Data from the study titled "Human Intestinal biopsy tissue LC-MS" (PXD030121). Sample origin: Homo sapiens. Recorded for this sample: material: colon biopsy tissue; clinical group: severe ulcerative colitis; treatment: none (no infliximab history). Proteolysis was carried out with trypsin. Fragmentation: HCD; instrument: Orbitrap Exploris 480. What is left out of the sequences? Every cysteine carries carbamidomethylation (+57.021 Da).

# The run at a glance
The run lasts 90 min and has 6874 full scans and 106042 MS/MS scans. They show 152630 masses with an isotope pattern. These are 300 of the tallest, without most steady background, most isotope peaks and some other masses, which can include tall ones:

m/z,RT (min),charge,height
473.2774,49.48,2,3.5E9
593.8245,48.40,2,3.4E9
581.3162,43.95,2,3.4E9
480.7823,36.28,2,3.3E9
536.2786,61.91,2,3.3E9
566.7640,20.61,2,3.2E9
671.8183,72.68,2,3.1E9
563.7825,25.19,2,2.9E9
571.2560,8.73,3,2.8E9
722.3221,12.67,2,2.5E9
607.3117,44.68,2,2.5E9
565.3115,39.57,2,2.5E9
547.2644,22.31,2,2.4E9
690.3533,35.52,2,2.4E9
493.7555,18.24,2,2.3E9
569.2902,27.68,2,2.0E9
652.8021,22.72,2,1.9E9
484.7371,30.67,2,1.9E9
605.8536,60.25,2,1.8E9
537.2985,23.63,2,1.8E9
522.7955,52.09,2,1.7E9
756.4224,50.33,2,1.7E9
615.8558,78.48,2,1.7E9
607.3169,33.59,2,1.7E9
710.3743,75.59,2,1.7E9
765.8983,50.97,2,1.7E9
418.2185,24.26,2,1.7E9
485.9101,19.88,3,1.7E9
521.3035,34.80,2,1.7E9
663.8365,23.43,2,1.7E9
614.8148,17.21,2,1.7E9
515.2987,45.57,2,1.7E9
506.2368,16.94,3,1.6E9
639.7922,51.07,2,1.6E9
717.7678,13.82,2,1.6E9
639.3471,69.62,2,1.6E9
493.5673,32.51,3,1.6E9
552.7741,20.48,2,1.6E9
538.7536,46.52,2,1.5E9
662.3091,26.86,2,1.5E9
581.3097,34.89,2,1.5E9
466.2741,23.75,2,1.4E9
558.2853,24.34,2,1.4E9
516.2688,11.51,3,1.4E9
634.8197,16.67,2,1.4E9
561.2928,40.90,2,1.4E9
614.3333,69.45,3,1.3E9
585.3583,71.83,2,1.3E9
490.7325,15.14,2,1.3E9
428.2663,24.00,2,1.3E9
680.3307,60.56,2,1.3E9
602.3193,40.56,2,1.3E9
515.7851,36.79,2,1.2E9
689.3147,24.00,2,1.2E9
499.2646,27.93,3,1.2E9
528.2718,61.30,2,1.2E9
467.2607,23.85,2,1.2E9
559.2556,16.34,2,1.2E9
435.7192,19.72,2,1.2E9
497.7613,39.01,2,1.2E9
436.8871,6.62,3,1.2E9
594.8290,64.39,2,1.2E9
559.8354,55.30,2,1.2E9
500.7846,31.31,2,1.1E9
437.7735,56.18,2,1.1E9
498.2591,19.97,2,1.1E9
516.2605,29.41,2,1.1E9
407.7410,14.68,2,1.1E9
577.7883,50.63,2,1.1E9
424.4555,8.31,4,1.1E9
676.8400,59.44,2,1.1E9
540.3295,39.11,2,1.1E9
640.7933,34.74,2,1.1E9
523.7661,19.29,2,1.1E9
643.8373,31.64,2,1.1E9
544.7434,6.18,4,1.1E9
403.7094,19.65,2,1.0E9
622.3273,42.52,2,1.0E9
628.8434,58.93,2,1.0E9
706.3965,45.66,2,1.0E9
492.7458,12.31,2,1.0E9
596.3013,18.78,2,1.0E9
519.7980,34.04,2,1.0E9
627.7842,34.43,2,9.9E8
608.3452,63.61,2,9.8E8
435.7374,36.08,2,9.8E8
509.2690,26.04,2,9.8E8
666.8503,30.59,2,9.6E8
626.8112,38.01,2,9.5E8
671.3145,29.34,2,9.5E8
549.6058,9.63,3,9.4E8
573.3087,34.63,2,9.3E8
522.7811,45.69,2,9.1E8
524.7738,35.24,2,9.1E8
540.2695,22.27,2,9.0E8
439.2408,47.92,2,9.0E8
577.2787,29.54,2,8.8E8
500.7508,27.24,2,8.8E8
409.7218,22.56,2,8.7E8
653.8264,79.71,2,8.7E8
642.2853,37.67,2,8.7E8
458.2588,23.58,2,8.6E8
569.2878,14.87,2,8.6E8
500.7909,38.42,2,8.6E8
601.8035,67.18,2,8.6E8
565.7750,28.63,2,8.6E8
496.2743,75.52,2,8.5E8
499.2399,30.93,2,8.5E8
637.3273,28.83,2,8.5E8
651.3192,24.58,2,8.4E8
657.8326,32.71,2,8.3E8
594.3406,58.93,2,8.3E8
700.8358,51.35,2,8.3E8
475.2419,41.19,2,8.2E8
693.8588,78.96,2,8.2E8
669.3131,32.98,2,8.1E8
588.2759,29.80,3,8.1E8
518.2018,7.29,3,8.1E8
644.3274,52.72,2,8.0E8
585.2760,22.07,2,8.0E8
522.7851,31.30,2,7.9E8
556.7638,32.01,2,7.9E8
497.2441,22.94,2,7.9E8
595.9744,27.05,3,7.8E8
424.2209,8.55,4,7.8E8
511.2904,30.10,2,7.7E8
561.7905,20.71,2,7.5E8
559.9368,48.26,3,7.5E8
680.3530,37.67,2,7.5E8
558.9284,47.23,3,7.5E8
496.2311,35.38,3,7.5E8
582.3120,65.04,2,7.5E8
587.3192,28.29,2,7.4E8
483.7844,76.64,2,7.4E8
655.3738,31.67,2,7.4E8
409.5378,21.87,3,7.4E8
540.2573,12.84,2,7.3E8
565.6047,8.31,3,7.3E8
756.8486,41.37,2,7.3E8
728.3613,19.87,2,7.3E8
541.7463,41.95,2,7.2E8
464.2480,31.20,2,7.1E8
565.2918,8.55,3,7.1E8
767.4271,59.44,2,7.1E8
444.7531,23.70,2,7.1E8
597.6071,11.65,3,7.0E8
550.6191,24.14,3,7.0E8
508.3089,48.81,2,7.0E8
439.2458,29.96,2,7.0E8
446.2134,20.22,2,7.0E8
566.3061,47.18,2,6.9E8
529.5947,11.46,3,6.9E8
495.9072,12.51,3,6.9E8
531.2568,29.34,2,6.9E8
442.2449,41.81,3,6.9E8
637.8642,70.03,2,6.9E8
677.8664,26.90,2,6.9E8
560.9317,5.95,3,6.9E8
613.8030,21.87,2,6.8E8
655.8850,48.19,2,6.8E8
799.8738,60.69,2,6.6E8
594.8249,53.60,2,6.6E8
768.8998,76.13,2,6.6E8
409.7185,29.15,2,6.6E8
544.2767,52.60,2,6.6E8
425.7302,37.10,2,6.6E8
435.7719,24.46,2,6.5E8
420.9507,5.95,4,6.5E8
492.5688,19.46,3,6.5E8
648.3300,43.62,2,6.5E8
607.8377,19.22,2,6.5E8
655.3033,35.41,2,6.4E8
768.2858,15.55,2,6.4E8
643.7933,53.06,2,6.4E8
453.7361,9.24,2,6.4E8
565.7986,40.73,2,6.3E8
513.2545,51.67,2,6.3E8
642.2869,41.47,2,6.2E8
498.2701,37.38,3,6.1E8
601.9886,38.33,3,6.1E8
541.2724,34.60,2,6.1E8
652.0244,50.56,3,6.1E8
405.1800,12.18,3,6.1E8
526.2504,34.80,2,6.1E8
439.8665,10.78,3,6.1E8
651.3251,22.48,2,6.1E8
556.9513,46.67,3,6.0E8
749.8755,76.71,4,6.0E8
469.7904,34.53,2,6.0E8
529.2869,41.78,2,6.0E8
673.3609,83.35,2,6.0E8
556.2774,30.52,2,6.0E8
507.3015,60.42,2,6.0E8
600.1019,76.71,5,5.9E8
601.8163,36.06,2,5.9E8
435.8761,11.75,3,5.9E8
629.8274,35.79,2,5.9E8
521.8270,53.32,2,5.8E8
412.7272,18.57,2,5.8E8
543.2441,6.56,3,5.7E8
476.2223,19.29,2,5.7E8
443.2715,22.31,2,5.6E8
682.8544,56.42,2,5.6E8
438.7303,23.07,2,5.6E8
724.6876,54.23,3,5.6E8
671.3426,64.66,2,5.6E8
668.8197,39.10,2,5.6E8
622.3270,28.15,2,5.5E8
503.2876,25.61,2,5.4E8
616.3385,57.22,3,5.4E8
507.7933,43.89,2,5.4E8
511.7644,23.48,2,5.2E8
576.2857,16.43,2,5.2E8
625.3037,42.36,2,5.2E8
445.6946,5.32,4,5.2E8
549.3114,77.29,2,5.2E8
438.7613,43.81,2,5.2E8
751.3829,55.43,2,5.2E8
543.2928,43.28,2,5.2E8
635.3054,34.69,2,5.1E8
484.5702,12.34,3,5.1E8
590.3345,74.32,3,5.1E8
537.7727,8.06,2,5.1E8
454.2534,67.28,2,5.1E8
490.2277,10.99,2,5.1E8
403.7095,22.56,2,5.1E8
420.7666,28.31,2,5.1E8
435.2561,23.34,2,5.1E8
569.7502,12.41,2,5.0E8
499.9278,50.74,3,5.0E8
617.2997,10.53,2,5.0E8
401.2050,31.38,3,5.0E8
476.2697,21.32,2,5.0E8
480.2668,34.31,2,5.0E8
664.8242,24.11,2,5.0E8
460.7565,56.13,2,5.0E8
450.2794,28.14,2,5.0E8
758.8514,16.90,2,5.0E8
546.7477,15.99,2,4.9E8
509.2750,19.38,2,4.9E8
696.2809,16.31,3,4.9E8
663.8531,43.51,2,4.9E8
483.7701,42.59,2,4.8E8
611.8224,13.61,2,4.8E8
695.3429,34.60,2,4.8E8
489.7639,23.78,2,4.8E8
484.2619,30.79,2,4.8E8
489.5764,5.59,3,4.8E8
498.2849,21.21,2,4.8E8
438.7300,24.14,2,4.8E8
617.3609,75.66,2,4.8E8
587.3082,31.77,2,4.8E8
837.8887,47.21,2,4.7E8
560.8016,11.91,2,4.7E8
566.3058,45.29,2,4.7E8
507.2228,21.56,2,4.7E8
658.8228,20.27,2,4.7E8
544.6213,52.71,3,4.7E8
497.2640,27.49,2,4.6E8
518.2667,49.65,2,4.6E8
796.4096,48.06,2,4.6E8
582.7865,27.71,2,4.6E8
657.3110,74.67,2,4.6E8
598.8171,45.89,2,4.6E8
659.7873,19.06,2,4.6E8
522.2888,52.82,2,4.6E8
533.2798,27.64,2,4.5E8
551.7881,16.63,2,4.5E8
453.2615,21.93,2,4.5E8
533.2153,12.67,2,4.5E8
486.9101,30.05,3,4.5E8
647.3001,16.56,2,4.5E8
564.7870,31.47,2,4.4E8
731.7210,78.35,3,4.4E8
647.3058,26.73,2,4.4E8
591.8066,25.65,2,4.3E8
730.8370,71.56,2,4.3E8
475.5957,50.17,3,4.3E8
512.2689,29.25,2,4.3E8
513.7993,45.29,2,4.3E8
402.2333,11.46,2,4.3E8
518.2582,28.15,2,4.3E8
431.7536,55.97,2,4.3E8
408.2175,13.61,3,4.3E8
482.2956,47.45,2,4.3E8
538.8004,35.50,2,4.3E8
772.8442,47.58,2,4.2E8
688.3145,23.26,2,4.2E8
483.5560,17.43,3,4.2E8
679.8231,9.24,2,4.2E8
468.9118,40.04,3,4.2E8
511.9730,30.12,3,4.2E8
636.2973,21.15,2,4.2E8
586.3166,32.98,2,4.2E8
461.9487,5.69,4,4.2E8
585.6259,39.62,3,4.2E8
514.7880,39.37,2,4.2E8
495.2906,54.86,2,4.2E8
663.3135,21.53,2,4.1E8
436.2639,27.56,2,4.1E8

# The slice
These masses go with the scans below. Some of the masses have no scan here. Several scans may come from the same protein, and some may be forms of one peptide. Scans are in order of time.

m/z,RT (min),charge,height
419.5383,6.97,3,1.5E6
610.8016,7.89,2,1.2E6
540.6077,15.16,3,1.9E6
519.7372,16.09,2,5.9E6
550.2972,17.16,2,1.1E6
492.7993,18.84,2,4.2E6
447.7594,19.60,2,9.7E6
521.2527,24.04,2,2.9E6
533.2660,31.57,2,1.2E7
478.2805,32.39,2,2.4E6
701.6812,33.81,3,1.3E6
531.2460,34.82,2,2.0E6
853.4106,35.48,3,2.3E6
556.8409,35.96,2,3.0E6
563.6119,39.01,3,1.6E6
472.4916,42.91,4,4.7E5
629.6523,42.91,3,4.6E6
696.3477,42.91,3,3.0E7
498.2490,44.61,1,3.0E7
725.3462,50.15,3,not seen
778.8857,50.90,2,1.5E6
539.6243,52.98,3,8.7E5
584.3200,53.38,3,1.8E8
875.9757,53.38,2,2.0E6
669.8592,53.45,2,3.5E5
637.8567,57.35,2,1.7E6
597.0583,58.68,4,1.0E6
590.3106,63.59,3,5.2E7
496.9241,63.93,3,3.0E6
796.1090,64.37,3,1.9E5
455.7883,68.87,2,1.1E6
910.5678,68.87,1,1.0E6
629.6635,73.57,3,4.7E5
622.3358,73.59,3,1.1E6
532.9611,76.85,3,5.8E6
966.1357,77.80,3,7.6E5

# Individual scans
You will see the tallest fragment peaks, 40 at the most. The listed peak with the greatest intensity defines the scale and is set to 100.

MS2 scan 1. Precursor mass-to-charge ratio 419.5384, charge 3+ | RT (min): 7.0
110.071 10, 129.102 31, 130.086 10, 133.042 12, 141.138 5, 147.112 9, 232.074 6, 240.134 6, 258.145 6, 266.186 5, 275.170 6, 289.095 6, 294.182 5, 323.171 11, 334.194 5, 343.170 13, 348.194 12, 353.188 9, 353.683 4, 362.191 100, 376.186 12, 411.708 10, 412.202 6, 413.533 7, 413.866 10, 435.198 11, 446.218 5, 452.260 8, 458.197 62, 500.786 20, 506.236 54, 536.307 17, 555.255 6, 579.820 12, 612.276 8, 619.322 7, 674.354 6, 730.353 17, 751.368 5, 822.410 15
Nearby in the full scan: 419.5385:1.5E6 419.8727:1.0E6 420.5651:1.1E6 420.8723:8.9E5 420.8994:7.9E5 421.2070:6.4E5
Peak labels:
b4+: 458.197
y4+: 506.236
y1-H2O+: 129.102
b8+: 822.410
b3+: 343.170
immonium C(cam): 133.042
b7++: 376.186
y3+: 435.198
b8++: 411.708
y1-NH3+: 130.086
precursor-NH3+++: 413.866
y1+: 147.112
precursor-H2O+++: 413.533
y5+: 619.322
y2+: 275.170
y2-NH3+: 258.145
b5+: 555.255
int CQ: 289.095
int AC: 232.074
b7+: 751.368
int PT(-h2o)I: 294.182
Match: RGEDPT(-h2o)IACQK
Estimated confidence: 0.90
Next best: nothing close
From: N(4)-(beta-N-acetylglucosaminyl)-L-asparaginase (AGA, P20933)

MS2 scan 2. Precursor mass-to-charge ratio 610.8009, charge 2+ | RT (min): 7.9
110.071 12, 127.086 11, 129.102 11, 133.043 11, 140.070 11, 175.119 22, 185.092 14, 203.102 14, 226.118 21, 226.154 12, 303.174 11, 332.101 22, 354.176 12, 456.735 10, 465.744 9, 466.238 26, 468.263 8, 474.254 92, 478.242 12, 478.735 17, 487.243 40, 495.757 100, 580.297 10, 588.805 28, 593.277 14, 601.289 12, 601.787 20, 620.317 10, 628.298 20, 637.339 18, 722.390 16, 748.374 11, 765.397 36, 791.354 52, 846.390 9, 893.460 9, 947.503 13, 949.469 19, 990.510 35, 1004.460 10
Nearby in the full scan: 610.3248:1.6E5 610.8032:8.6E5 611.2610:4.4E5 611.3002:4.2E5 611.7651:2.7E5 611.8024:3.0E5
Peak labels:
y7++: 495.757
y7-NH3++: 487.243
y5+: 765.397
y7+: 990.510
y3+: 466.238
y1+: 175.119
int PQ: 226.118
y4+: 637.339
a2+: 203.102
int PQQ: 354.176
y5-NH3+: 748.374
y2+: 303.174
y4-NH3+: 620.317
y6+: 893.460
Match: ETPQQK(carb)YQR
Estimated confidence: 0.90
Next best: nothing close
From: Dynactin subunit 2 (DCTN2, Q13561)

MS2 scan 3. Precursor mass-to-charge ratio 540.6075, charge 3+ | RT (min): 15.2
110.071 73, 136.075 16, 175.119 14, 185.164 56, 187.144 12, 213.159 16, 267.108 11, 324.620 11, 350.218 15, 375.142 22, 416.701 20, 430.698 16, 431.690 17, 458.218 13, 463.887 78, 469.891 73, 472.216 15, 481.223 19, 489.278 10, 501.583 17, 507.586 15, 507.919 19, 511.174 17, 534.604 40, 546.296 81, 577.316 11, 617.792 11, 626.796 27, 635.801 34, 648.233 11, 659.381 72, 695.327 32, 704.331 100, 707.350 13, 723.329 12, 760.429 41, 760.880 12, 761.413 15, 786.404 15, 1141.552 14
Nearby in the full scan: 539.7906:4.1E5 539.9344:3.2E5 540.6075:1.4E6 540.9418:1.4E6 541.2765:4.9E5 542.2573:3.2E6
Peak labels:
y12++: 704.331
y5+: 546.296
y12+++: 469.891
immonium H: 110.071
y6+: 659.381
a2+: 185.164
y7+: 760.429
precursor-H2O+++: 534.604
y11++: 635.801
y12-H2O++: 695.327
y11-H2O++: 626.796
b8++: 481.223
y13+++ isotope: 507.919
int HEED: 511.174
b7++: 430.698
b2+: 213.159
b3+: 350.218
b8-H2O++: 472.216
y13+++: 507.586
y1+: 175.119
y10+: 1141.552
b6+: 723.329
y13++: 760.880
int HE: 267.108
y4+: 489.278
Match: VLHEEDHTLGNSLR
Estimated confidence: 0.99
Next best: nothing close
From: DNA-directed RNA polymerases I and III subunit RPAC2 (POLR1D, P0DPB6)

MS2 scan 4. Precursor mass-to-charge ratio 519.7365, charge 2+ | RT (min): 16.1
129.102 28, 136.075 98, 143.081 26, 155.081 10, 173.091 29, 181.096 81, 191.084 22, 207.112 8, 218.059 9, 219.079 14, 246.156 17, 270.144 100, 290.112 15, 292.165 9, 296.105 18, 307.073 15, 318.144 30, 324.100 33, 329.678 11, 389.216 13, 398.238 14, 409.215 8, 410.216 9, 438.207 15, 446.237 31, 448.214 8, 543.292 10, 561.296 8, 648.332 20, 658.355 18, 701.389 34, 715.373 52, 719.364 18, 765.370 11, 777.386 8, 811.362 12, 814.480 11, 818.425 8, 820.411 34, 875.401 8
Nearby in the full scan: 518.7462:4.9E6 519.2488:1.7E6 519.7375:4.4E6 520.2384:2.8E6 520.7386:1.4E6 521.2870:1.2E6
Peak labels:
y3+: 270.144
immonium Y: 136.075
y7+: 715.373
b2+: 324.100
int GPYK: 446.237
int GPY: 318.144
y2+: 173.091
a2+: 296.105
y6+: 658.355
y8++: 438.207
y4+: 398.238
int PYK: 389.216
y6++: 329.678
y2-H2O+: 155.081
int YK: 292.165
int CG: 218.059
y5+: 561.296
y8+: 875.401
Match: YCGPYKPPG
Estimated confidence: 0.99
Next best: nothing close
From: N(4)-(beta-N-acetylglucosaminyl)-L-asparaginase (AGA, P20933)

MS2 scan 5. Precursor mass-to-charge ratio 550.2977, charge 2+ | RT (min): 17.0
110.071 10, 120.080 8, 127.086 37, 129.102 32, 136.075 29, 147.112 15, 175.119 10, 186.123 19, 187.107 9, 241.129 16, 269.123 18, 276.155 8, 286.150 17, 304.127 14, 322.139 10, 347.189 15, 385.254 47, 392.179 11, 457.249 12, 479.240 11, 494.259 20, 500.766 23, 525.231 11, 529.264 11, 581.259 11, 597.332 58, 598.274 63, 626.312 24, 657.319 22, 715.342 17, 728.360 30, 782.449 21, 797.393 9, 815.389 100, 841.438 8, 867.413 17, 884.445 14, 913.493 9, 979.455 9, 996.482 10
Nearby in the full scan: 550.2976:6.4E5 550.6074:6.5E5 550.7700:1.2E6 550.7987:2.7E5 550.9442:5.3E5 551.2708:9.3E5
Peak labels:
y5+: 597.332
y3+: 385.254
y9++: 500.766
y7+: 782.449
b7+: 715.342
y8++: 457.249
y1+: 175.119
y8+: 913.493
b2+: 187.107
Match: VSMGKPDPLR
Estimated confidence: 0.99
Next best: nothing close
From: Ribonuclease H2 subunit C (RNASEH2C, Q8TDP1)

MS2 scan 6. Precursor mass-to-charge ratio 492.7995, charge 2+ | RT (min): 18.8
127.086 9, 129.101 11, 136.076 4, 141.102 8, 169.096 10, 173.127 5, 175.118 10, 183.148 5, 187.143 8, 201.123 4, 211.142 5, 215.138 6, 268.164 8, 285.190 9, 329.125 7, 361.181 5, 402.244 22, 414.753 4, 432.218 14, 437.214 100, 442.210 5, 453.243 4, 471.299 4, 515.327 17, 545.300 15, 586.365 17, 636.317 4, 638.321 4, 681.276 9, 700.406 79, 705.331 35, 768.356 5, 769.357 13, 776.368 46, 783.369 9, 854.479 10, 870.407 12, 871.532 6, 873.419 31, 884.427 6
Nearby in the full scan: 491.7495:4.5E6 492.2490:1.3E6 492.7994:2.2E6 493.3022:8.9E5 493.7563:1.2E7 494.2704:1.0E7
Peak labels:
y7+: 700.406
y4+: 402.244
y6+: 586.365
y5+: 515.327
y1+: 175.118
y8-NH3+: 854.479
b2+: 285.190
b2-NH3+: 268.164
b4-NH3+: 453.243
Match: IK(carb)NAIGVAR
Estimated confidence: 0.80
Next best: (carb)-IKNAIGVAR (confidence 0.10)
Same sequence; the site is what is uncertain.
From: N(4)-(beta-N-acetylglucosaminyl)-L-asparaginase (AGA, P20933)

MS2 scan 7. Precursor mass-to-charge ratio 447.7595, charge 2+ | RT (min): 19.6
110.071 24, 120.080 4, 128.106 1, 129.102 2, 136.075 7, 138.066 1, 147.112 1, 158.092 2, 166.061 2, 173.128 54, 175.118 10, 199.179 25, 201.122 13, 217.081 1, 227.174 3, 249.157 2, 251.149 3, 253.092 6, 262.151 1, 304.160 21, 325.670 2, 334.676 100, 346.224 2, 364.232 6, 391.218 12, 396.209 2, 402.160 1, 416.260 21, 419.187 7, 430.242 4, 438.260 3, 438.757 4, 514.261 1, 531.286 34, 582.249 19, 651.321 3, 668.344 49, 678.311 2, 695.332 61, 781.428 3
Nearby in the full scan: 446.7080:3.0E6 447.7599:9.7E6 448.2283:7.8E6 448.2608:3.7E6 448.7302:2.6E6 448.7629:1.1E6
Peak labels:
y6++: 334.676
y6+: 668.344
y5+: 531.286
a2+: 199.179
immonium H: 110.071
y4+: 416.260
y7++: 391.218
y1+: 175.118
b3+: 364.232
int HD: 253.092
precursor-H2O++: 438.757
y7+: 781.428
b2+: 227.174
int IH: 251.149
y6-NH3+: 651.321
y6-H2O++: 325.670
b3-H2O+: 346.224
y1-NH3+: 158.092
y5-NH3+: 514.261
Match: LIHDGLAR
Estimated confidence: 0.99
Next best: nothing close
From: Small ribosomal subunit protein eS12 (RPS12, P25398)

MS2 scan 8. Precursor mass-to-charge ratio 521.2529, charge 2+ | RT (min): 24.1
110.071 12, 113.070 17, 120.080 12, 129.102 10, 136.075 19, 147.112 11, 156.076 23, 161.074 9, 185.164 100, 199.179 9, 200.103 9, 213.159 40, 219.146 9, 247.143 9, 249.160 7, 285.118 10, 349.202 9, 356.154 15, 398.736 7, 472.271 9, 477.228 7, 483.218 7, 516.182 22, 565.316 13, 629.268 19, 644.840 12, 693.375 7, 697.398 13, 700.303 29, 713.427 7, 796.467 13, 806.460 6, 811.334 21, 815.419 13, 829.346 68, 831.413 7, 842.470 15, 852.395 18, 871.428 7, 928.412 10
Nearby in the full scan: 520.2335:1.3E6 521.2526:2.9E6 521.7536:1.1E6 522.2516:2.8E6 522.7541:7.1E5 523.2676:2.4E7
Peak labels:
a2+: 185.164
y7+: 829.346
b2+: 213.159
y6+: 700.303
y1+: 156.076
y4+: 516.182
y7-H2O+: 811.334
y5+: 629.268
y3+: 356.154
immonium H: 110.071
y8+: 928.412
y2+: 285.118
Match: LVEALCAEH
Estimated confidence: 0.99
Next best: nothing close
From: Small ribosomal subunit protein eS12 (RPS12, P25398)

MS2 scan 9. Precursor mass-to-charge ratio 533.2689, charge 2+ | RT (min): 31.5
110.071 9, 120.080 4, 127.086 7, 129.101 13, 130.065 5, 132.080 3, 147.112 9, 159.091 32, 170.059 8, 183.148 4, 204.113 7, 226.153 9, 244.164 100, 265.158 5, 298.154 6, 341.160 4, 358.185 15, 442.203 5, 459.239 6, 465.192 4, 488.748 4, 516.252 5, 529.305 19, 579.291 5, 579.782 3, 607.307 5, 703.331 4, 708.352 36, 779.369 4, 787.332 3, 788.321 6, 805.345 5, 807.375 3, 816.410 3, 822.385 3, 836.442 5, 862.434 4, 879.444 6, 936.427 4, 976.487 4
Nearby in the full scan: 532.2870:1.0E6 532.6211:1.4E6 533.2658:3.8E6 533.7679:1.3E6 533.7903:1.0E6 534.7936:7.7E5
Peak labels:
y2+: 244.164
y6+: 708.352
immonium W: 159.091
b2+: 358.185
y1-H2O+: 129.101
y2-H2O+: 226.153
y1+: 147.112
b3+: 459.239
y7+: 879.444
b3-NH3+: 442.203
y5+: 607.307
b6-NH3+: 805.345
immonium F: 120.080
y7-NH3+: 862.434
b2-NH3+: 341.160
b6+: 822.385
Match: WK(carb)TTFDPK
Estimated confidence: 0.80
Next best: (carb)-WKTTFDPK (confidence 0.05)
Same sequence; the site is what is uncertain.
From: Plasma protease C1 inhibitor (SERPING1, P05155)

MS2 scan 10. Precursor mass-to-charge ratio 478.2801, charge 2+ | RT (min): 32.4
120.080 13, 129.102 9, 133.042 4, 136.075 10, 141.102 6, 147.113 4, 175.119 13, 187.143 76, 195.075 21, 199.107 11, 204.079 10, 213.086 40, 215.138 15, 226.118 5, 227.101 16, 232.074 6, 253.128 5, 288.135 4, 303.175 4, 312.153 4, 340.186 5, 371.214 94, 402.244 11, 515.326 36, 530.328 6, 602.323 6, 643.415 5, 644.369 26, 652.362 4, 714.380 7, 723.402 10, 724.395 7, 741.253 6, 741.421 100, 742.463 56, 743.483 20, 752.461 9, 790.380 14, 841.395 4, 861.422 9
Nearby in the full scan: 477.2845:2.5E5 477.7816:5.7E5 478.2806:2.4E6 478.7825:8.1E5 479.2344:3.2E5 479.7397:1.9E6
Peak labels:
y6+: 741.421
y6++: 371.214
a2+: 187.143
y4+: 515.326
y5+: 644.369
int PE: 227.101
b2+: 215.138
y1+: 175.119
y3+: 402.244
int PE-CO: 199.107
y6-NH3+: 724.395
int LPE: 340.186
y2+: 303.175
Match: TLPELVQR
Estimated confidence: 0.99
Next best: nothing close
From: Dynactin subunit 2 (DCTN2, Q13561)

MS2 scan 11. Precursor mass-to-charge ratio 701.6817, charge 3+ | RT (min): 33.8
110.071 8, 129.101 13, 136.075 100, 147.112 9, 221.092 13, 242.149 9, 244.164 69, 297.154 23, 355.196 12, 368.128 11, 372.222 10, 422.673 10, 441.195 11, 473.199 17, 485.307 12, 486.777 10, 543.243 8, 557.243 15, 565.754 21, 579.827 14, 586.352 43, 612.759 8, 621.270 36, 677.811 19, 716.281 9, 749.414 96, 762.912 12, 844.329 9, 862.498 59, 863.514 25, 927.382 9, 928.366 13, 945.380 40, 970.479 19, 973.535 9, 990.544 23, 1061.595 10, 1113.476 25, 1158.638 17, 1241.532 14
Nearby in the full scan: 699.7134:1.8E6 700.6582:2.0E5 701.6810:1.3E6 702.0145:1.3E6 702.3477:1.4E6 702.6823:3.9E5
Peak labels:
immonium Y: 136.075
y6+: 749.414
y2+: 244.164
y7+: 862.498
y5+: 586.352
b8+: 945.380
b11++: 621.270
b10+: 1113.476
int PAQ: 297.154
y8+: 990.544
b12++: 677.811
y17++: 970.479
y10+: 1158.638
b8++: 473.199
b10++: 557.243
b11+: 1241.532
y10++: 579.827
y1-H2O+: 129.101
b8-NH3+: 928.366
b2+: 221.092
y4+: 485.307
y3-NH3+: 355.196
y13++: 762.912
b3+: 368.128
y3+: 372.222
y8-H2O++: 486.777
y9+: 1061.595
b7++: 422.673
y1+: 147.112
b7+: 844.329
b8-H2O+: 927.382
y8-NH3+: 973.535
int QL: 242.149
b6+: 716.281
immonium H: 110.071
b11-NH3++: 612.759
Match: YGM(ox)NPHQTPAQLYTLQPK
Estimated confidence: 0.99
Next best: nothing close
From: Bifunctional purine biosynthesis protein ATIC (ATIC, P31939)

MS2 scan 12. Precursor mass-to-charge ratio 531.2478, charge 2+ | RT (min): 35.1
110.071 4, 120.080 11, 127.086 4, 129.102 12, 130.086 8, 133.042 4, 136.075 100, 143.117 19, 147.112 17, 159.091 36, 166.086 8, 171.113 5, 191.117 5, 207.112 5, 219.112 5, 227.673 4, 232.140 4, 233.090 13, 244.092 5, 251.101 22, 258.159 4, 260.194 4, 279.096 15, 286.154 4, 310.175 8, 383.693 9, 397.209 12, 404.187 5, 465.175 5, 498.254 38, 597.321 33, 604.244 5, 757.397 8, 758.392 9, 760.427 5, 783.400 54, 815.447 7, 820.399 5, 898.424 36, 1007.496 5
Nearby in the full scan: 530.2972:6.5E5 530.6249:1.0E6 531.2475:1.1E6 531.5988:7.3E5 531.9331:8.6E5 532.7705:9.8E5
Peak labels:
immonium Y: 136.075
y6+: 783.400
y4+: 498.254
y7+: 898.424
immonium W: 159.091
y5+: 597.321
a2+: 251.101
y1+: 147.112
b2+: 279.096
y3+: 397.209
y1-H2O+: 129.102
y6-NH3++: 383.693
y1-NH3+: 130.086
y2+: 310.175
b3+: 465.175
int WV-CO: 258.159
int WV: 286.154
Match: YDWVTSYK
Estimated confidence: 0.99
Next best: nothing close
From: Probable carboxypeptidase X1 (CPXM1, Q96SM3)

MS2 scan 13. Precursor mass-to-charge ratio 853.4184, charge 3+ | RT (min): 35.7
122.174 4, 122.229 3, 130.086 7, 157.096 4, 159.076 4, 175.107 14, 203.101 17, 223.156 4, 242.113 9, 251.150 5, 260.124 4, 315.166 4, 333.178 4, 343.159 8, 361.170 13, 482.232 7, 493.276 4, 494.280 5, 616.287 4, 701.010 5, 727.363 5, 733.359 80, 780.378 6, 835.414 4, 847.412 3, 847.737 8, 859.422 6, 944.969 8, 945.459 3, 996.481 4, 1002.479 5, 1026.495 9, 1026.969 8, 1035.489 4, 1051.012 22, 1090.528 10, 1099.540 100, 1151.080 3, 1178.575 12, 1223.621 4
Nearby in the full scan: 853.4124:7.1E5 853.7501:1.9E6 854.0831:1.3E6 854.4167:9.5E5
Peak labels:
y19++: 1099.540
y18++: 1051.012
b2+: 203.101
a2+: 175.107
b4+: 361.170
y21++: 1178.575
y19-H2O++: 1090.528
b3-H2O+: 242.113
b4-H2O+: 343.159
y16++: 944.969
precursor-NH3+++: 847.737
y1-NH3+: 130.086
y7+: 859.422
int LHSR: 494.280
y17++: 1002.479
int LH: 251.150
b3+: 260.124
a4+: 333.178
int TG: 159.076
int LH-CO: 223.156
y5+: 616.287
y8+: 996.481
precursor-H2O+++: 847.412
Match: TTGTPPDSSLVTYELHSRPEQDK
Estimated confidence: 0.90
Next best: nothing close
From: Dynactin subunit 2 (DCTN2, Q13561)

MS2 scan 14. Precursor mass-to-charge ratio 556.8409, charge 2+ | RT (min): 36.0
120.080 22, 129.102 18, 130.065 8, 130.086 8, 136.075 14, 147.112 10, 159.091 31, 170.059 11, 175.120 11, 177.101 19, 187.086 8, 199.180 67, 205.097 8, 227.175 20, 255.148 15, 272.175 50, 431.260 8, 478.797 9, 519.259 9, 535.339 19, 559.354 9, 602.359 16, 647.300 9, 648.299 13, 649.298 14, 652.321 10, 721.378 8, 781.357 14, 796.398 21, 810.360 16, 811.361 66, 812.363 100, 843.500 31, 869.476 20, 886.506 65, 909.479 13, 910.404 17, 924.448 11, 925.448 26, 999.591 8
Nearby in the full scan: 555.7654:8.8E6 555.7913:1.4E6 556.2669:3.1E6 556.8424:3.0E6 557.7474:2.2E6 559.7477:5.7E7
Peak labels:
a2+: 199.180
y8+: 886.506
y8-NH3+: 869.476
b2+: 227.175
y1-H2O+: 129.102
y5+: 602.359
y1+: 147.112
y4+: 431.260
y1-NH3+: 130.086
y9+: 999.591
Match: LLGNIK(carb)NVAK
Estimated confidence: 0.90
Next best: nothing close
From: Peptidyl-prolyl cis-trans isomerase FKBP3 (FKBP3, Q00688)

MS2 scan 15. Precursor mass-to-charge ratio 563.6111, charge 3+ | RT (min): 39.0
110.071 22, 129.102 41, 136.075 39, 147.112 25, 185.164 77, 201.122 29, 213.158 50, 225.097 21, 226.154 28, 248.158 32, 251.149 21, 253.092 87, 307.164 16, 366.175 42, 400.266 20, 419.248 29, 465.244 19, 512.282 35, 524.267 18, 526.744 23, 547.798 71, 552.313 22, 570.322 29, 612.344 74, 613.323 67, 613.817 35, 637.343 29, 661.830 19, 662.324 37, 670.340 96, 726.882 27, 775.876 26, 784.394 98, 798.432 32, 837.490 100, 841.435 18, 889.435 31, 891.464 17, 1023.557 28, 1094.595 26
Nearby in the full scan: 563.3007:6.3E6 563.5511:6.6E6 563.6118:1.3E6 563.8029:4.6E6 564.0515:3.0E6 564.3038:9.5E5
Peak labels:
b2+: 253.092
b3+: 366.175
y1-H2O+: 129.102
immonium Y: 136.075
y11++: 662.324
y2+: 248.158
y7+: 889.435
y5+: 637.343
y1+: 147.112
b9++: 526.744
immonium H: 110.071
a2+: 225.097
b4+: 465.244
y4+: 524.267
Match: DHLVTAYN(deam)HLFETK
Estimated confidence: 0.95
Next best: nothing close
From: Peptidyl-prolyl cis-trans isomerase FKBP3 (FKBP3, Q00688)

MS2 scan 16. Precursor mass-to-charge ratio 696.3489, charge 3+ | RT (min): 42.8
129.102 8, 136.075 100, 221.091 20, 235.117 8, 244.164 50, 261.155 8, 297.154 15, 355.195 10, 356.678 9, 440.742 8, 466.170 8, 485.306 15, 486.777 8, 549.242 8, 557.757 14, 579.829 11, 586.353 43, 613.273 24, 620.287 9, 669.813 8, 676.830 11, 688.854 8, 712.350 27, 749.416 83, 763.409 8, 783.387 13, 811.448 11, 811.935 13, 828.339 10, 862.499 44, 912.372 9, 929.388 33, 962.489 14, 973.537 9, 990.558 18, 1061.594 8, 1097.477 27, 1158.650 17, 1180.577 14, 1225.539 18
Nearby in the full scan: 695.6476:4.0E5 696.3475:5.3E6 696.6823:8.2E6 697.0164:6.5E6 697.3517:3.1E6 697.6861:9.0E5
Compared with scan 11, this peptide measures about 16.00 Da lighter. Recurring here: scan 11's y4+, y5+, y6+, y7+, y8+, y9+, y10+ and y10++. Moved by the same mass, divided by the ion's charge: scan 11's b7+ to 828.339, b8+ to 929.388, b10+ to 1097.477, b10++ to 549.242, b11+ to 1225.539.
Peak labels:
immonium Y: 136.075
y6+: 749.416
y2+: 244.164
y7+: 862.499
y5+: 586.353
b8+: 929.388
b10+: 1097.477
b11++: 613.273
b2+: 221.091
y8+: 990.558
b11+: 1225.539
y10+: 1158.650
int PAQ: 297.154
y4+: 485.306
y17++: 962.489
y10++: 579.829
y3-NH3+: 355.195
b7+: 828.339
y8-NH3+: 973.537
b4+: 466.170
b10++: 549.242
b12++: 669.813
y8-H2O++: 486.777
int PH: 235.117
y9+: 1061.594
y1-H2O+: 129.102
Match: YGMNPHQTPAQLYTLQPK
Estimated confidence: 0.99
Next best: nothing close
From: Bifunctional purine biosynthesis protein ATIC (ATIC, P31939)

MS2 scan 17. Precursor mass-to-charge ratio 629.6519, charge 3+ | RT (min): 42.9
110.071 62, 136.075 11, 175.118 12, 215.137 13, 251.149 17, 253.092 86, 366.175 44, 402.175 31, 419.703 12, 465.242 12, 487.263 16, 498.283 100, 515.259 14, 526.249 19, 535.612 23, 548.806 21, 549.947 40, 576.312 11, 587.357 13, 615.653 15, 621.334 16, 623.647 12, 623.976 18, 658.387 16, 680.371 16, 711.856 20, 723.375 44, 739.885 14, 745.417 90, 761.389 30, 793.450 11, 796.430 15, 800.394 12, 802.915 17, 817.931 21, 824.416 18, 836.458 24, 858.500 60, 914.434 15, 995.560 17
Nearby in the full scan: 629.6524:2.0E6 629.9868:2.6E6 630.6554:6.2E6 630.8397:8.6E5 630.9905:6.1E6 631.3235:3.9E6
Against scan 15, the neutral mass is about 198.12 Da heavier. Recurring here: scan 15's b2+, b3+ and b4+. Moved by the same mass, divided by the ion's charge: that scan's y11++ to 761.389 (y12++ here).
Peak labels:
b2+: 253.092
immonium H: 110.071
b3+: 366.175
y5+: 723.375
y12++: 761.389
y6+: 836.458
y13++: 817.931
y11++: 711.856
b9++: 526.249
precursor-NH3+++: 623.976
int HL: 251.149
y7++: 487.263
b8+: 914.434
y1+: 175.118
precursor-H2O+++: 623.647
b4+: 465.242
b7+: 800.394
immonium Y: 136.075
y4+: 576.312
Match: DHLVTAYNHLFETK(carb)R
Estimated confidence: 0.85
Next best: other (confidence 0.15)
From: Peptidyl-prolyl cis-trans isomerase FKBP3 (FKBP3, Q00688)

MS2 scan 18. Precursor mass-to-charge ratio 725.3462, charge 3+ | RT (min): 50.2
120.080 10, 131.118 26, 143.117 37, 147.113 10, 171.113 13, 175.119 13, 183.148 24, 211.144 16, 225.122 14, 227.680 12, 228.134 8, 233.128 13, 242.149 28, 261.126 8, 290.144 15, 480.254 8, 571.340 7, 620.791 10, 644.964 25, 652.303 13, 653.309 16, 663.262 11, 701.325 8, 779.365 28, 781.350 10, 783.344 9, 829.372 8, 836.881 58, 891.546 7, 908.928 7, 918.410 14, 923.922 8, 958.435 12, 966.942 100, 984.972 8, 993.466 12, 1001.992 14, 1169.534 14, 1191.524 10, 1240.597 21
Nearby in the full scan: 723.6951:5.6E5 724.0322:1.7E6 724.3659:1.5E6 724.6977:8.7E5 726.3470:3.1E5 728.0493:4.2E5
Peak labels: nothing assigned
Match: no confident match

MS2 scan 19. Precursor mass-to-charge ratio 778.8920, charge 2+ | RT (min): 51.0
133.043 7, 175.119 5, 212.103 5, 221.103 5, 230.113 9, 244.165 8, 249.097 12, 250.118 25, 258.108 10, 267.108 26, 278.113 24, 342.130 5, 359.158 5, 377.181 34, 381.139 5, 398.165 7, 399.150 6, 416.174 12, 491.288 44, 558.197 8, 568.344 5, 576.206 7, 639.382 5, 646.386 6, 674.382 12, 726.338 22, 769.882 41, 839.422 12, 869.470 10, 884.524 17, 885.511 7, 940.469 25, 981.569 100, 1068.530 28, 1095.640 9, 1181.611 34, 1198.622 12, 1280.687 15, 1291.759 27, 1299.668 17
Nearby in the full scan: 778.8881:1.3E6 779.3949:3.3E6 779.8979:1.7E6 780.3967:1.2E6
Peak labels:
y9+: 981.569
y9++: 491.288
precursor-H2O++: 769.882
y8+: 884.524
y12+: 1299.668
b4+: 416.174
y6+: 674.382
y11+: 1198.622
b2+: 258.108
a2+: 230.113
b5-H2O+: 558.197
immonium C(cam): 133.043
b5+: 576.206
b4-H2O+: 398.165
b4-NH3+: 399.150
b3+: 359.158
y1+: 175.119
b3-NH3+: 342.130
Match: QETGCPPLGLESLR
Estimated confidence: 0.90
Next best: nothing close
From: Probable carboxypeptidase X1 (CPXM1, Q96SM3)

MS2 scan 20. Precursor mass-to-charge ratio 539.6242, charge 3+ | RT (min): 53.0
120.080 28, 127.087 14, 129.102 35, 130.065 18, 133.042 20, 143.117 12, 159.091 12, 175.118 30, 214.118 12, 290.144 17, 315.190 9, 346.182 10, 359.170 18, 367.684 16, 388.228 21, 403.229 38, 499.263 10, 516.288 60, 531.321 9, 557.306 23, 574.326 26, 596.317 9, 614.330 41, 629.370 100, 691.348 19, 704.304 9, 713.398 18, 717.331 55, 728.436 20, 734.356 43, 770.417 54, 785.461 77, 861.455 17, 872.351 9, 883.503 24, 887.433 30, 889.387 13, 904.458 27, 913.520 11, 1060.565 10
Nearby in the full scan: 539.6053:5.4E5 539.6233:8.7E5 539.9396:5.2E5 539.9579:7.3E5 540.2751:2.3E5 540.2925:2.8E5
Peak labels:
y5-NH3+: 717.331
b7+: 770.417
y5+: 734.356
b5+: 614.330
y3+: 403.229
y7-NH3+: 887.433
y1+: 175.118
y7+: 904.458
y4+: 574.326
b8+: 883.503
y4-NH3+: 557.306
immonium C(cam): 133.042
y5-NH3++: 359.170
b6+: 713.398
y2+: 290.144
y5++: 367.684
immonium W: 159.091
b5-H2O+: 596.317
Match: KLGEWVGLCK(carb)IDR
Estimated confidence: 0.90
Next best: nothing close
From: Small ribosomal subunit protein eS12 (RPS12, P25398)

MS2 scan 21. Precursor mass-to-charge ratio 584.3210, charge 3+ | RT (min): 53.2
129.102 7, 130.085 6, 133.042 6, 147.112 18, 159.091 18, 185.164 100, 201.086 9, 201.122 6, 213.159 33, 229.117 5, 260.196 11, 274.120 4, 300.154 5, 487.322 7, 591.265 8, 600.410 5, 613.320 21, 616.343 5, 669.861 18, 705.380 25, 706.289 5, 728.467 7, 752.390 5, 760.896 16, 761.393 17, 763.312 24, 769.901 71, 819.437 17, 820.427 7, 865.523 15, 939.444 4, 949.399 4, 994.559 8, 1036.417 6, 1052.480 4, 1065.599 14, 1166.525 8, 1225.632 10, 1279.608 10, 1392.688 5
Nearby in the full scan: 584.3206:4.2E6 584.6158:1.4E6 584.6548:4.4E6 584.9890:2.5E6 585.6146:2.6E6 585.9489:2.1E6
Against scan 8, this peptide measures about 709.45 Da heavier. Shared peaks include that scan's b2+. Moved by the same mass: scan 8's y1+ to 865.523 (y7+ here), y2+ to 994.559 (y8+ here), y3+ to 1065.599 (y9+ here), y4+ to 1225.632 (y10+ here).
Peak labels:
a2+: 185.164
y13++: 769.901
b2+: 213.159
y12++: 705.380
y10++: 613.320
y1+: 147.112
y11++: 669.861
y14++: 819.437
y13-NH3++: 761.393
y13-H2O++: 760.896
y7+: 865.523
y9+: 1065.599
y2+: 260.196
y10+: 1225.632
int EA: 201.086
y8+: 994.559
y4+: 487.322
y1-H2O+: 129.102
y6+: 728.467
immonium C(cam): 133.042
y1-NH3+: 130.085
int VE-CO: 201.122
y5+: 600.410
int VE: 229.117
int VEA: 300.154
int LC: 274.120
Match: LVEALCAEHQINLIK
Estimated confidence: 0.99
Next best: nothing close
From: Small ribosomal subunit protein eS12 (RPS12, P25398)
Likely also present: IFQAGVVSWGDGCAQR (3+, m/z 584.28): y5+ 591.265, b6+ 616.343, y6+ 706.289, y7+ 763.312, y9+ 1036.417

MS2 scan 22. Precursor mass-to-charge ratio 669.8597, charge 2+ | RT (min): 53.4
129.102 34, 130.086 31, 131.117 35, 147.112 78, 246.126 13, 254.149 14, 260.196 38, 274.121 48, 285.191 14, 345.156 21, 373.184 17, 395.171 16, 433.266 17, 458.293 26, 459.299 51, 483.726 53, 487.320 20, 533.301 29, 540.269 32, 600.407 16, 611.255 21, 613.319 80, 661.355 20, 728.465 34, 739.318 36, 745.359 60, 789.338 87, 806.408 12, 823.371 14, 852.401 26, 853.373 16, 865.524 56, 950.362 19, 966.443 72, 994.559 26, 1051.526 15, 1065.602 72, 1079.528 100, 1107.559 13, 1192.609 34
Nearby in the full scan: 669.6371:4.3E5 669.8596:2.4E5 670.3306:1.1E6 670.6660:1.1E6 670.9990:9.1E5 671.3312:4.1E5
Against scan 21, the neutral mass is about 412.24 Da lighter. Recurring here: that scan's y2+, y4+, y5+, y6+, y7+, y8+, y9+ and y10++.
Peak labels:
b9+: 1079.528
y10++: 613.319
y1+: 147.112
b8+: 966.443
y9+: 1065.602
y7+: 865.524
b8++: 483.726
b2+: 274.121
y2+: 260.196
b6+: 739.318
y1-H2O+: 129.102
y6+: 728.465
b10+: 1192.609
b9++: 540.269
y1-NH3+: 130.086
y9++: 533.301
y8+: 994.559
b7+: 852.401
b3+: 345.156
b5+: 611.255
y4+: 487.320
precursor-NH3++: 661.355
y7++: 433.266
y5+: 600.407
a9+: 1051.526
a2+: 246.126
Match: LCAEHQINLIK
Estimated confidence: 0.99
Next best: nothing close
From: Small ribosomal subunit protein eS12 (RPS12, P25398)

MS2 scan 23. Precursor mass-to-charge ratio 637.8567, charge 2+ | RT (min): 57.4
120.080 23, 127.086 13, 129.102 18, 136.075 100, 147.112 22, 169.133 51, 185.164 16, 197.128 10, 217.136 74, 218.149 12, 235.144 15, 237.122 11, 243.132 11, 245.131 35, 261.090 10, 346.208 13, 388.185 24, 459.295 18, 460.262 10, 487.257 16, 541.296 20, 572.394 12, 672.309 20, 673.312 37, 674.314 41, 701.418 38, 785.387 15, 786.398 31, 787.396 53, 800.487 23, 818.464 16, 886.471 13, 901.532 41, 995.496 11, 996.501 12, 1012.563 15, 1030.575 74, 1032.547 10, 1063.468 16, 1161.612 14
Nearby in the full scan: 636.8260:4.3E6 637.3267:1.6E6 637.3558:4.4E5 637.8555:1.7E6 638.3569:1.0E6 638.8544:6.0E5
Peak labels:
a2+: 217.136
y9+: 1030.575
y8+: 901.532
y6+: 701.418
b2+: 245.131
y7+: 800.487
y1+: 147.112
y1-H2O+: 129.102
y4+: 459.295
y9-H2O+: 1012.563
y10+: 1161.612
y3+: 346.208
y2+: 218.149
Match: LMETVELLQAK
Estimated confidence: 0.90
Next best: nothing close
From: Dynactin subunit 2 (DCTN2, Q13561)

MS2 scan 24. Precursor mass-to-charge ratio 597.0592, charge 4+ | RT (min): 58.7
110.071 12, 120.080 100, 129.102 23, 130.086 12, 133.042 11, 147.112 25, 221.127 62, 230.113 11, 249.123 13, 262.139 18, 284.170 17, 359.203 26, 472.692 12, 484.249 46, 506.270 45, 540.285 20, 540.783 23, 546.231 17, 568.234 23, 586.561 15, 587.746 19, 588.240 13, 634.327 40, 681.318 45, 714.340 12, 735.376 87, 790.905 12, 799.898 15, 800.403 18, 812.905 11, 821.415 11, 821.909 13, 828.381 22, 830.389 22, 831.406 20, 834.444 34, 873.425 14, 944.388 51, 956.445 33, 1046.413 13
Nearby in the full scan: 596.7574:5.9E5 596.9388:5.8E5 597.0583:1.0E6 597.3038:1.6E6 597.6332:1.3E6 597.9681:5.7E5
Peak labels:
immonium F: 120.080
y4+: 484.249
y1+: 147.112
y1-H2O+: 129.102
y2+: 284.170
b14++ isotope: 821.909
immonium H: 110.071
y1-NH3+: 130.086
b14-NH3++: 812.905
b14++: 821.415
Match: K(carb)DIIKFLQEHGSDSFLAEHK
Estimated confidence: 0.30
Next best: KDIIK(carb)FLQEHGSDSFLAEHK (confidence 0.05); other (confidence 0.65)
Same sequence; the site is what is uncertain.
From: Peptidyl-prolyl cis-trans isomerase FKBP3 (FKBP3, Q00688), if the peptide is right

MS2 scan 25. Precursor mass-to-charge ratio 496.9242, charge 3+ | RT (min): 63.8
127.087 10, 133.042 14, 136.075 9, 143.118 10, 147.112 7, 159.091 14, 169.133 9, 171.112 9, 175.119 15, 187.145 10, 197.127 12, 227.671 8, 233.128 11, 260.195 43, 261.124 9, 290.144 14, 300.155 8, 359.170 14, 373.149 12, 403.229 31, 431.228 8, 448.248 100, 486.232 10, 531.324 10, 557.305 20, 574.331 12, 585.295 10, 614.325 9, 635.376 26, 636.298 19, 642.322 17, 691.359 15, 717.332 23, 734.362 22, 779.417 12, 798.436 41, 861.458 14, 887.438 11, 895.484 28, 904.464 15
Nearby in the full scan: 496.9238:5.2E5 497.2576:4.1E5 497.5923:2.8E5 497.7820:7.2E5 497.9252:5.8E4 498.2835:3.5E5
Relative to scan 20, the neutral mass is about 128.10 Da lighter. Shared peaks include scan 20's y1+, y2+, y3+, y4+, y5+ and y7+. Moved by the same mass: that scan's b5+ to 486.232 (b4+ here), b6+ to 585.295 (b5+ here), b7+ to 642.322 (b6+ here).
Peak labels:
y3+: 403.229
y5-NH3+: 717.332
y5+: 734.362
y4-NH3+: 557.305
b6+: 642.322
y1+: 175.119
y7+: 904.464
y5-NH3++: 359.170
immonium C(cam): 133.042
y2+: 290.144
immonium W: 159.091
y4+: 574.331
int GEW: 373.149
y7-NH3+: 887.438
b5+: 585.295
a2+: 143.118
b4+: 486.232
b2+: 171.112
a6+: 614.325
b3+: 300.155
Match: LGEWVGLCK(carb)IDR
Estimated confidence: 0.90
Next best: nothing close
From: Small ribosomal subunit protein eS12 (RPS12, P25398)

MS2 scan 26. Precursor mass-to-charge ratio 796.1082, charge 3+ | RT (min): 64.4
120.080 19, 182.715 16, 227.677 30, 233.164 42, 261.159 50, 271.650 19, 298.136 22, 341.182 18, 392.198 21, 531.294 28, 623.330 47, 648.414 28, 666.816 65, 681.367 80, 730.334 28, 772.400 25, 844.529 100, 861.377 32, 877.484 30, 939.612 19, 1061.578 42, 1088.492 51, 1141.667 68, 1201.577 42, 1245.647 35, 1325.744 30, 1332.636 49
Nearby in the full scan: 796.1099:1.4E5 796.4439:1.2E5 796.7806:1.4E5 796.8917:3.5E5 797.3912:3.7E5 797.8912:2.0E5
Peak labels:
b8+: 844.529
y7+: 681.367
b11+: 1141.667
y13++: 623.330
y11+: 1061.578
y13+: 1245.647
y9+: 877.484
b13+: 1325.744
y11++: 531.294
b6+: 648.414
int PEA: 298.136
y7++: 341.182
Match: RPLPALPVPEAPSPSPVPSPAPGR
Estimated confidence: 0.90
Next best: nothing close
From: Embryonal Fyn-associated substrate (EFS, O43281)

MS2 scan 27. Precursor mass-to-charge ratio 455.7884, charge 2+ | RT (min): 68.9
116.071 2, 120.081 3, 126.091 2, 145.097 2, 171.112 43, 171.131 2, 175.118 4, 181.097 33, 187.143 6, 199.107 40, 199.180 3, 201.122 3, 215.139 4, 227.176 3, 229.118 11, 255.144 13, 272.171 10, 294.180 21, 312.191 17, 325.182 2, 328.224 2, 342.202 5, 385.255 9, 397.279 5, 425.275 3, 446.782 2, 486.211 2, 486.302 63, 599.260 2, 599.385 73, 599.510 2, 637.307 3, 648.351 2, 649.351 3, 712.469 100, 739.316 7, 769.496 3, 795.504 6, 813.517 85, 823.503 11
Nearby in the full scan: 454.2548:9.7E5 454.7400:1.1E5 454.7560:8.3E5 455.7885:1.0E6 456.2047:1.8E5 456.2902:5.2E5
Peak labels:
y6+: 712.469
y7+: 813.517
y5+: 599.385
y4+: 486.302
a2+: 171.112
b2+: 199.107
b2-H2O+: 181.097
b3-H2O+: 294.180
b3+: 312.191
y2-NH3+: 255.144
y2+: 272.171
y3+: 385.255
int TL-CO: 187.143
y7-H2O+: 795.504
a4+: 397.279
int TL: 215.139
y1+: 175.118
int LL: 227.176
int LL-CO: 199.180
b4+: 425.275
int TLL: 328.224
precursor-H2O++: 446.782
Match: PTLLTLPR
Estimated confidence: 0.99
Next best: nothing close
From: Plasma protease C1 inhibitor (SERPING1, P05155)

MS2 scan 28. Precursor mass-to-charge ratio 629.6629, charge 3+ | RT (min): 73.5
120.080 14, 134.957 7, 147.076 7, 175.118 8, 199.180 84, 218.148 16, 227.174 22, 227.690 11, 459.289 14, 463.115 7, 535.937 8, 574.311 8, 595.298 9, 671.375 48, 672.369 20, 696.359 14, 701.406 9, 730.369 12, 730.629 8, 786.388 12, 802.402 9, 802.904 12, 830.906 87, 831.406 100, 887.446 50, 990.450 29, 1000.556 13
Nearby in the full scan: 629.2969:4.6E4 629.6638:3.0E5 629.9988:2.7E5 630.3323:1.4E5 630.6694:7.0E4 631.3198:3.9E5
Peak labels:
y17++ isotope: 831.406
y17++: 830.906
a2+: 199.180
b9+: 887.446
y7+: 671.375
b2+: 227.174
y2+: 218.148
y5+: 459.289
b10+: 1000.556
y16++ isotope: 802.904
y8+: 786.388
y16++: 802.402
y6+: 574.311
Match: LLGPDAAINLTDPDGALAK and a sodium ion in place of a proton (+21.982 Da), position not fixed by the fragments
Estimated confidence: 0.90
Next best: nothing close
From: Dynactin subunit 2 (DCTN2, Q13561)

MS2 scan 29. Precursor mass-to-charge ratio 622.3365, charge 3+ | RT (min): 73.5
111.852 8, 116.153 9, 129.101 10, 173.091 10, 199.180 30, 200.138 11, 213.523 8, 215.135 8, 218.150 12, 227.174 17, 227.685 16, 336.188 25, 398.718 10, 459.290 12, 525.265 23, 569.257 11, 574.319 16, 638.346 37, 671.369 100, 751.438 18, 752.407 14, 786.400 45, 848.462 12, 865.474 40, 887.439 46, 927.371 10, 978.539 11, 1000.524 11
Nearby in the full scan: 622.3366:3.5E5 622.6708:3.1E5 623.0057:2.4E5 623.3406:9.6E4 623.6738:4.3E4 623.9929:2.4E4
Against scan 28, the neutral mass is about 21.98 Da lighter. Recurring here: scan 28's b2+, y2+, y5+, y6+, y7+ and y8+. Moved by the same mass: that scan's b9+ to 865.474.
Peak labels:
y7+: 671.369
y9+: 887.439
y8+: 786.400
b9+: 865.474
b7+: 638.346
a2+: 199.180
y7++: 336.188
int PDGALA: 525.265
b8+: 751.438
b2+: 227.174
y6+: 574.319
y2+: 218.150
y5+: 459.290
y2-H2O+: 200.138
y10+: 1000.524
y1-H2O+: 129.101
Match: LLGPDAAINLTDPDGALAK
Estimated confidence: 0.99
Next best: nothing close
From: Dynactin subunit 2 (DCTN2, Q13561)

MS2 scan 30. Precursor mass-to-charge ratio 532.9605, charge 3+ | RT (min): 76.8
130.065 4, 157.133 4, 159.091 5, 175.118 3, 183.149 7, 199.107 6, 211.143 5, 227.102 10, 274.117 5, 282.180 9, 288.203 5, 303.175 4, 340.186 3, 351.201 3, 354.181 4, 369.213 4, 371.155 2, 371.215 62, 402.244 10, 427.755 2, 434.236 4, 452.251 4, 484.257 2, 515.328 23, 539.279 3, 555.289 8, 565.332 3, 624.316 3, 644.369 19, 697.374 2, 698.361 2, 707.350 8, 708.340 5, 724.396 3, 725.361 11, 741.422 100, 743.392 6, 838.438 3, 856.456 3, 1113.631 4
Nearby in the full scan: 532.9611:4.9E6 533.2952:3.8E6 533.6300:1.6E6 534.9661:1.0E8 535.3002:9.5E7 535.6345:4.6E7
Against scan 10, this peptide measures about 641.31 Da heavier. Shared peaks include that scan's y1+, y2+, y3+, y4+, y5+, y6+ and y6++. Moved by the same mass: scan 10's b2+ to 856.456 (b8+ here).
Peak labels:
y6+: 741.422
y6++: 371.215
y4+: 515.328
y5+: 644.369
b7-H2O+: 725.361
y3+: 402.244
int PE: 227.102
int PIA: 282.180
b5+: 555.289
int PI-CO: 183.149
int PE-CO: 199.107
int PI: 211.143
b2+: 274.117
immonium W: 159.091
y2+: 303.175
int SPIA: 369.213
y10+: 1113.631
y1+: 175.118
y6-NH3+: 724.396
b8-H2O+: 838.438
b6-H2O+: 624.316
b8+: 856.456
int LPE: 340.186
y7++: 427.755
b4+: 484.257
Match: WSPIASTLPELVQR
Estimated confidence: 0.99
Next best: nothing close
From: Dynactin subunit 2 (DCTN2, Q13561)

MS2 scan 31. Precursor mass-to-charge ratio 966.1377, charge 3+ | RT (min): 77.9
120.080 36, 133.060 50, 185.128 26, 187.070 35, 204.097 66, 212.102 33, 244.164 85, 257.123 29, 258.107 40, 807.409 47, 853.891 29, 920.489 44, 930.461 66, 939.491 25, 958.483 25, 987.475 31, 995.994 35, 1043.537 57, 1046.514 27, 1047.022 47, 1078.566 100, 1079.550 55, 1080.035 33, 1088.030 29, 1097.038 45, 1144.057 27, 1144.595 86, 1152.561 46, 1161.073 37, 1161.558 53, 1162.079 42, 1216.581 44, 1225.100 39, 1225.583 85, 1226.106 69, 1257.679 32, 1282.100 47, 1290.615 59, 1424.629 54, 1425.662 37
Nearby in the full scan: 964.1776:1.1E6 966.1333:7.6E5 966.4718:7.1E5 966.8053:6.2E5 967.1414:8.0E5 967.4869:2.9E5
Peak labels:
y2+: 204.097
b22++: 1290.615
y1+: 133.060
b22-NH3++: 1282.100
b18++ isotope: 1047.022
b20-NH3++: 1152.561
b19++: 1097.038
b21-NH3++: 1216.581
b21++: 1225.100
b20++: 1161.073
immonium F: 120.080
b17++: 995.994
y2-NH3+: 187.070
b17-NH3++: 987.475
b19-H2O++: 1088.030
b18++: 1046.514
Match: QLHEQAMQFGQLLTHLDTTQQMIAN
Estimated confidence: 0.90
Next best: nothing close
From: Dynactin subunit 2 (DCTN2, Q13561)

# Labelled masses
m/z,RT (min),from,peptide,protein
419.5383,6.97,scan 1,RGEDPT(-h2o)IACQK,AGA
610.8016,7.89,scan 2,ETPQQK(carb)YQR,DCTN2
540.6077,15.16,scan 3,VLHEEDHTLGNSLR,POLR1D
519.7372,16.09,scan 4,YCGPYKPPG,AGA
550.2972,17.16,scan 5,VSMGKPDPLR,RNASEH2C
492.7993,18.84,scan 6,IK(carb)NAIGVAR (site uncertain),AGA
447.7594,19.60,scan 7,LIHDGLAR,RPS12
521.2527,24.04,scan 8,LVEALCAEH,RPS12
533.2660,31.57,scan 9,WK(carb)TTFDPK (site uncertain),SERPING1
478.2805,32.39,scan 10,TLPELVQR,DCTN2
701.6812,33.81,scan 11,YGM(ox)NPHQTPAQLYTLQPK,ATIC
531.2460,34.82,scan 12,YDWVTSYK,CPXM1
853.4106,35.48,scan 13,TTGTPPDSSLVTYELHSRPEQDK,DCTN2
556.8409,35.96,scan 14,LLGNIK(carb)NVAK,FKBP3
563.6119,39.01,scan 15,DHLVTAYN(deam)HLFETK,FKBP3
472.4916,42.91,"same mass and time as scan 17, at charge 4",DHLVTAYNHLFETK(carb)R,FKBP3
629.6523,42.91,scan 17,DHLVTAYNHLFETK(carb)R,FKBP3
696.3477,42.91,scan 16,YGMNPHQTPAQLYTLQPK,ATIC
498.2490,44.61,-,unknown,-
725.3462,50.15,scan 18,unknown,-
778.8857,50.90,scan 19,QETGCPPLGLESLR,CPXM1
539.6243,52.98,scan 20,KLGEWVGLCK(carb)IDR,RPS12
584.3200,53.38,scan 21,LVEALCAEHQINLIK,RPS12
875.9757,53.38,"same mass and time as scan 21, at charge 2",LVEALCAEHQINLIK,RPS12
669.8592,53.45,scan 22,LCAEHQINLIK,RPS12
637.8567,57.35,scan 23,LMETVELLQAK,DCTN2
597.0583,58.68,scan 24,K(carb)DIIKFLQEHGSDSFLAEHK (only a guess),"FKBP3, if the peptide is right"
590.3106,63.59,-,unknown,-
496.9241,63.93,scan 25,LGEWVGLCK(carb)IDR,RPS12
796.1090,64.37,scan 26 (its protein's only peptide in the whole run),RPLPALPVPEAPSPSPVPSPAPGR,EFS (rests on one peptide)
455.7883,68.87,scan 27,PTLLTLPR,SERPING1
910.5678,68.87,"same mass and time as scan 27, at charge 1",PTLLTLPR,SERPING1
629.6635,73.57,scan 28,"LLGPDAAINLTDPDGALAK, carrying a sodium ion in place of a proton (+21.982 Da) at an undetermined site",DCTN2
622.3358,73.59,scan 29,LLGPDAAINLTDPDGALAK,DCTN2
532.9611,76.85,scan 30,WSPIASTLPELVQR,DCTN2
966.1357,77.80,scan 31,QLHEQAMQFGQLLTHLDTTQQMIAN,DCTN2

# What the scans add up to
- Scans 1, 4 and 6: 3 peptides of N(4)-(beta-N-acetylglucosaminyl)-L-asparaginase (AGA, P20933). These scans cover residues 108-116, 178-186 and 278-288 of its 346 residues.
- Scans 2, 10, 13, 23, 28, 29, 30 and 31: 7 peptides of Dynactin subunit 2 (DCTN2, Q13561). These scans cover residues 97-105, 157-175, 195-217, 257-267, 319-332 and 338-362 of its 401 residues.
- Scans 7, 8, 20, 21, 22 and 25: 6 peptides of Small ribosomal subunit protein eS12 (RPS12, P25398). These scans cover residues 26-33, 64-78 and 84-96 of its 132 residues.
- Scans 9 and 27: 2 peptides of Plasma protease C1 inhibitor (SERPING1, P05155). These scans cover residues 299-306 and 393-400 of its 500 residues.
- Scans 12 and 19: 2 peptides of Probable carboxypeptidase X1 (CPXM1, Q96SM3). These scans cover residues 111-124 and 198-205 of its 734 residues.
- Scans 14, 15 and 17: 3 peptides of Peptidyl-prolyl cis-trans isomerase FKBP3 (FKBP3, Q00688). These scans cover residues 43-52 and 57-71 of its 224 residues. Scan 24 may belong here too.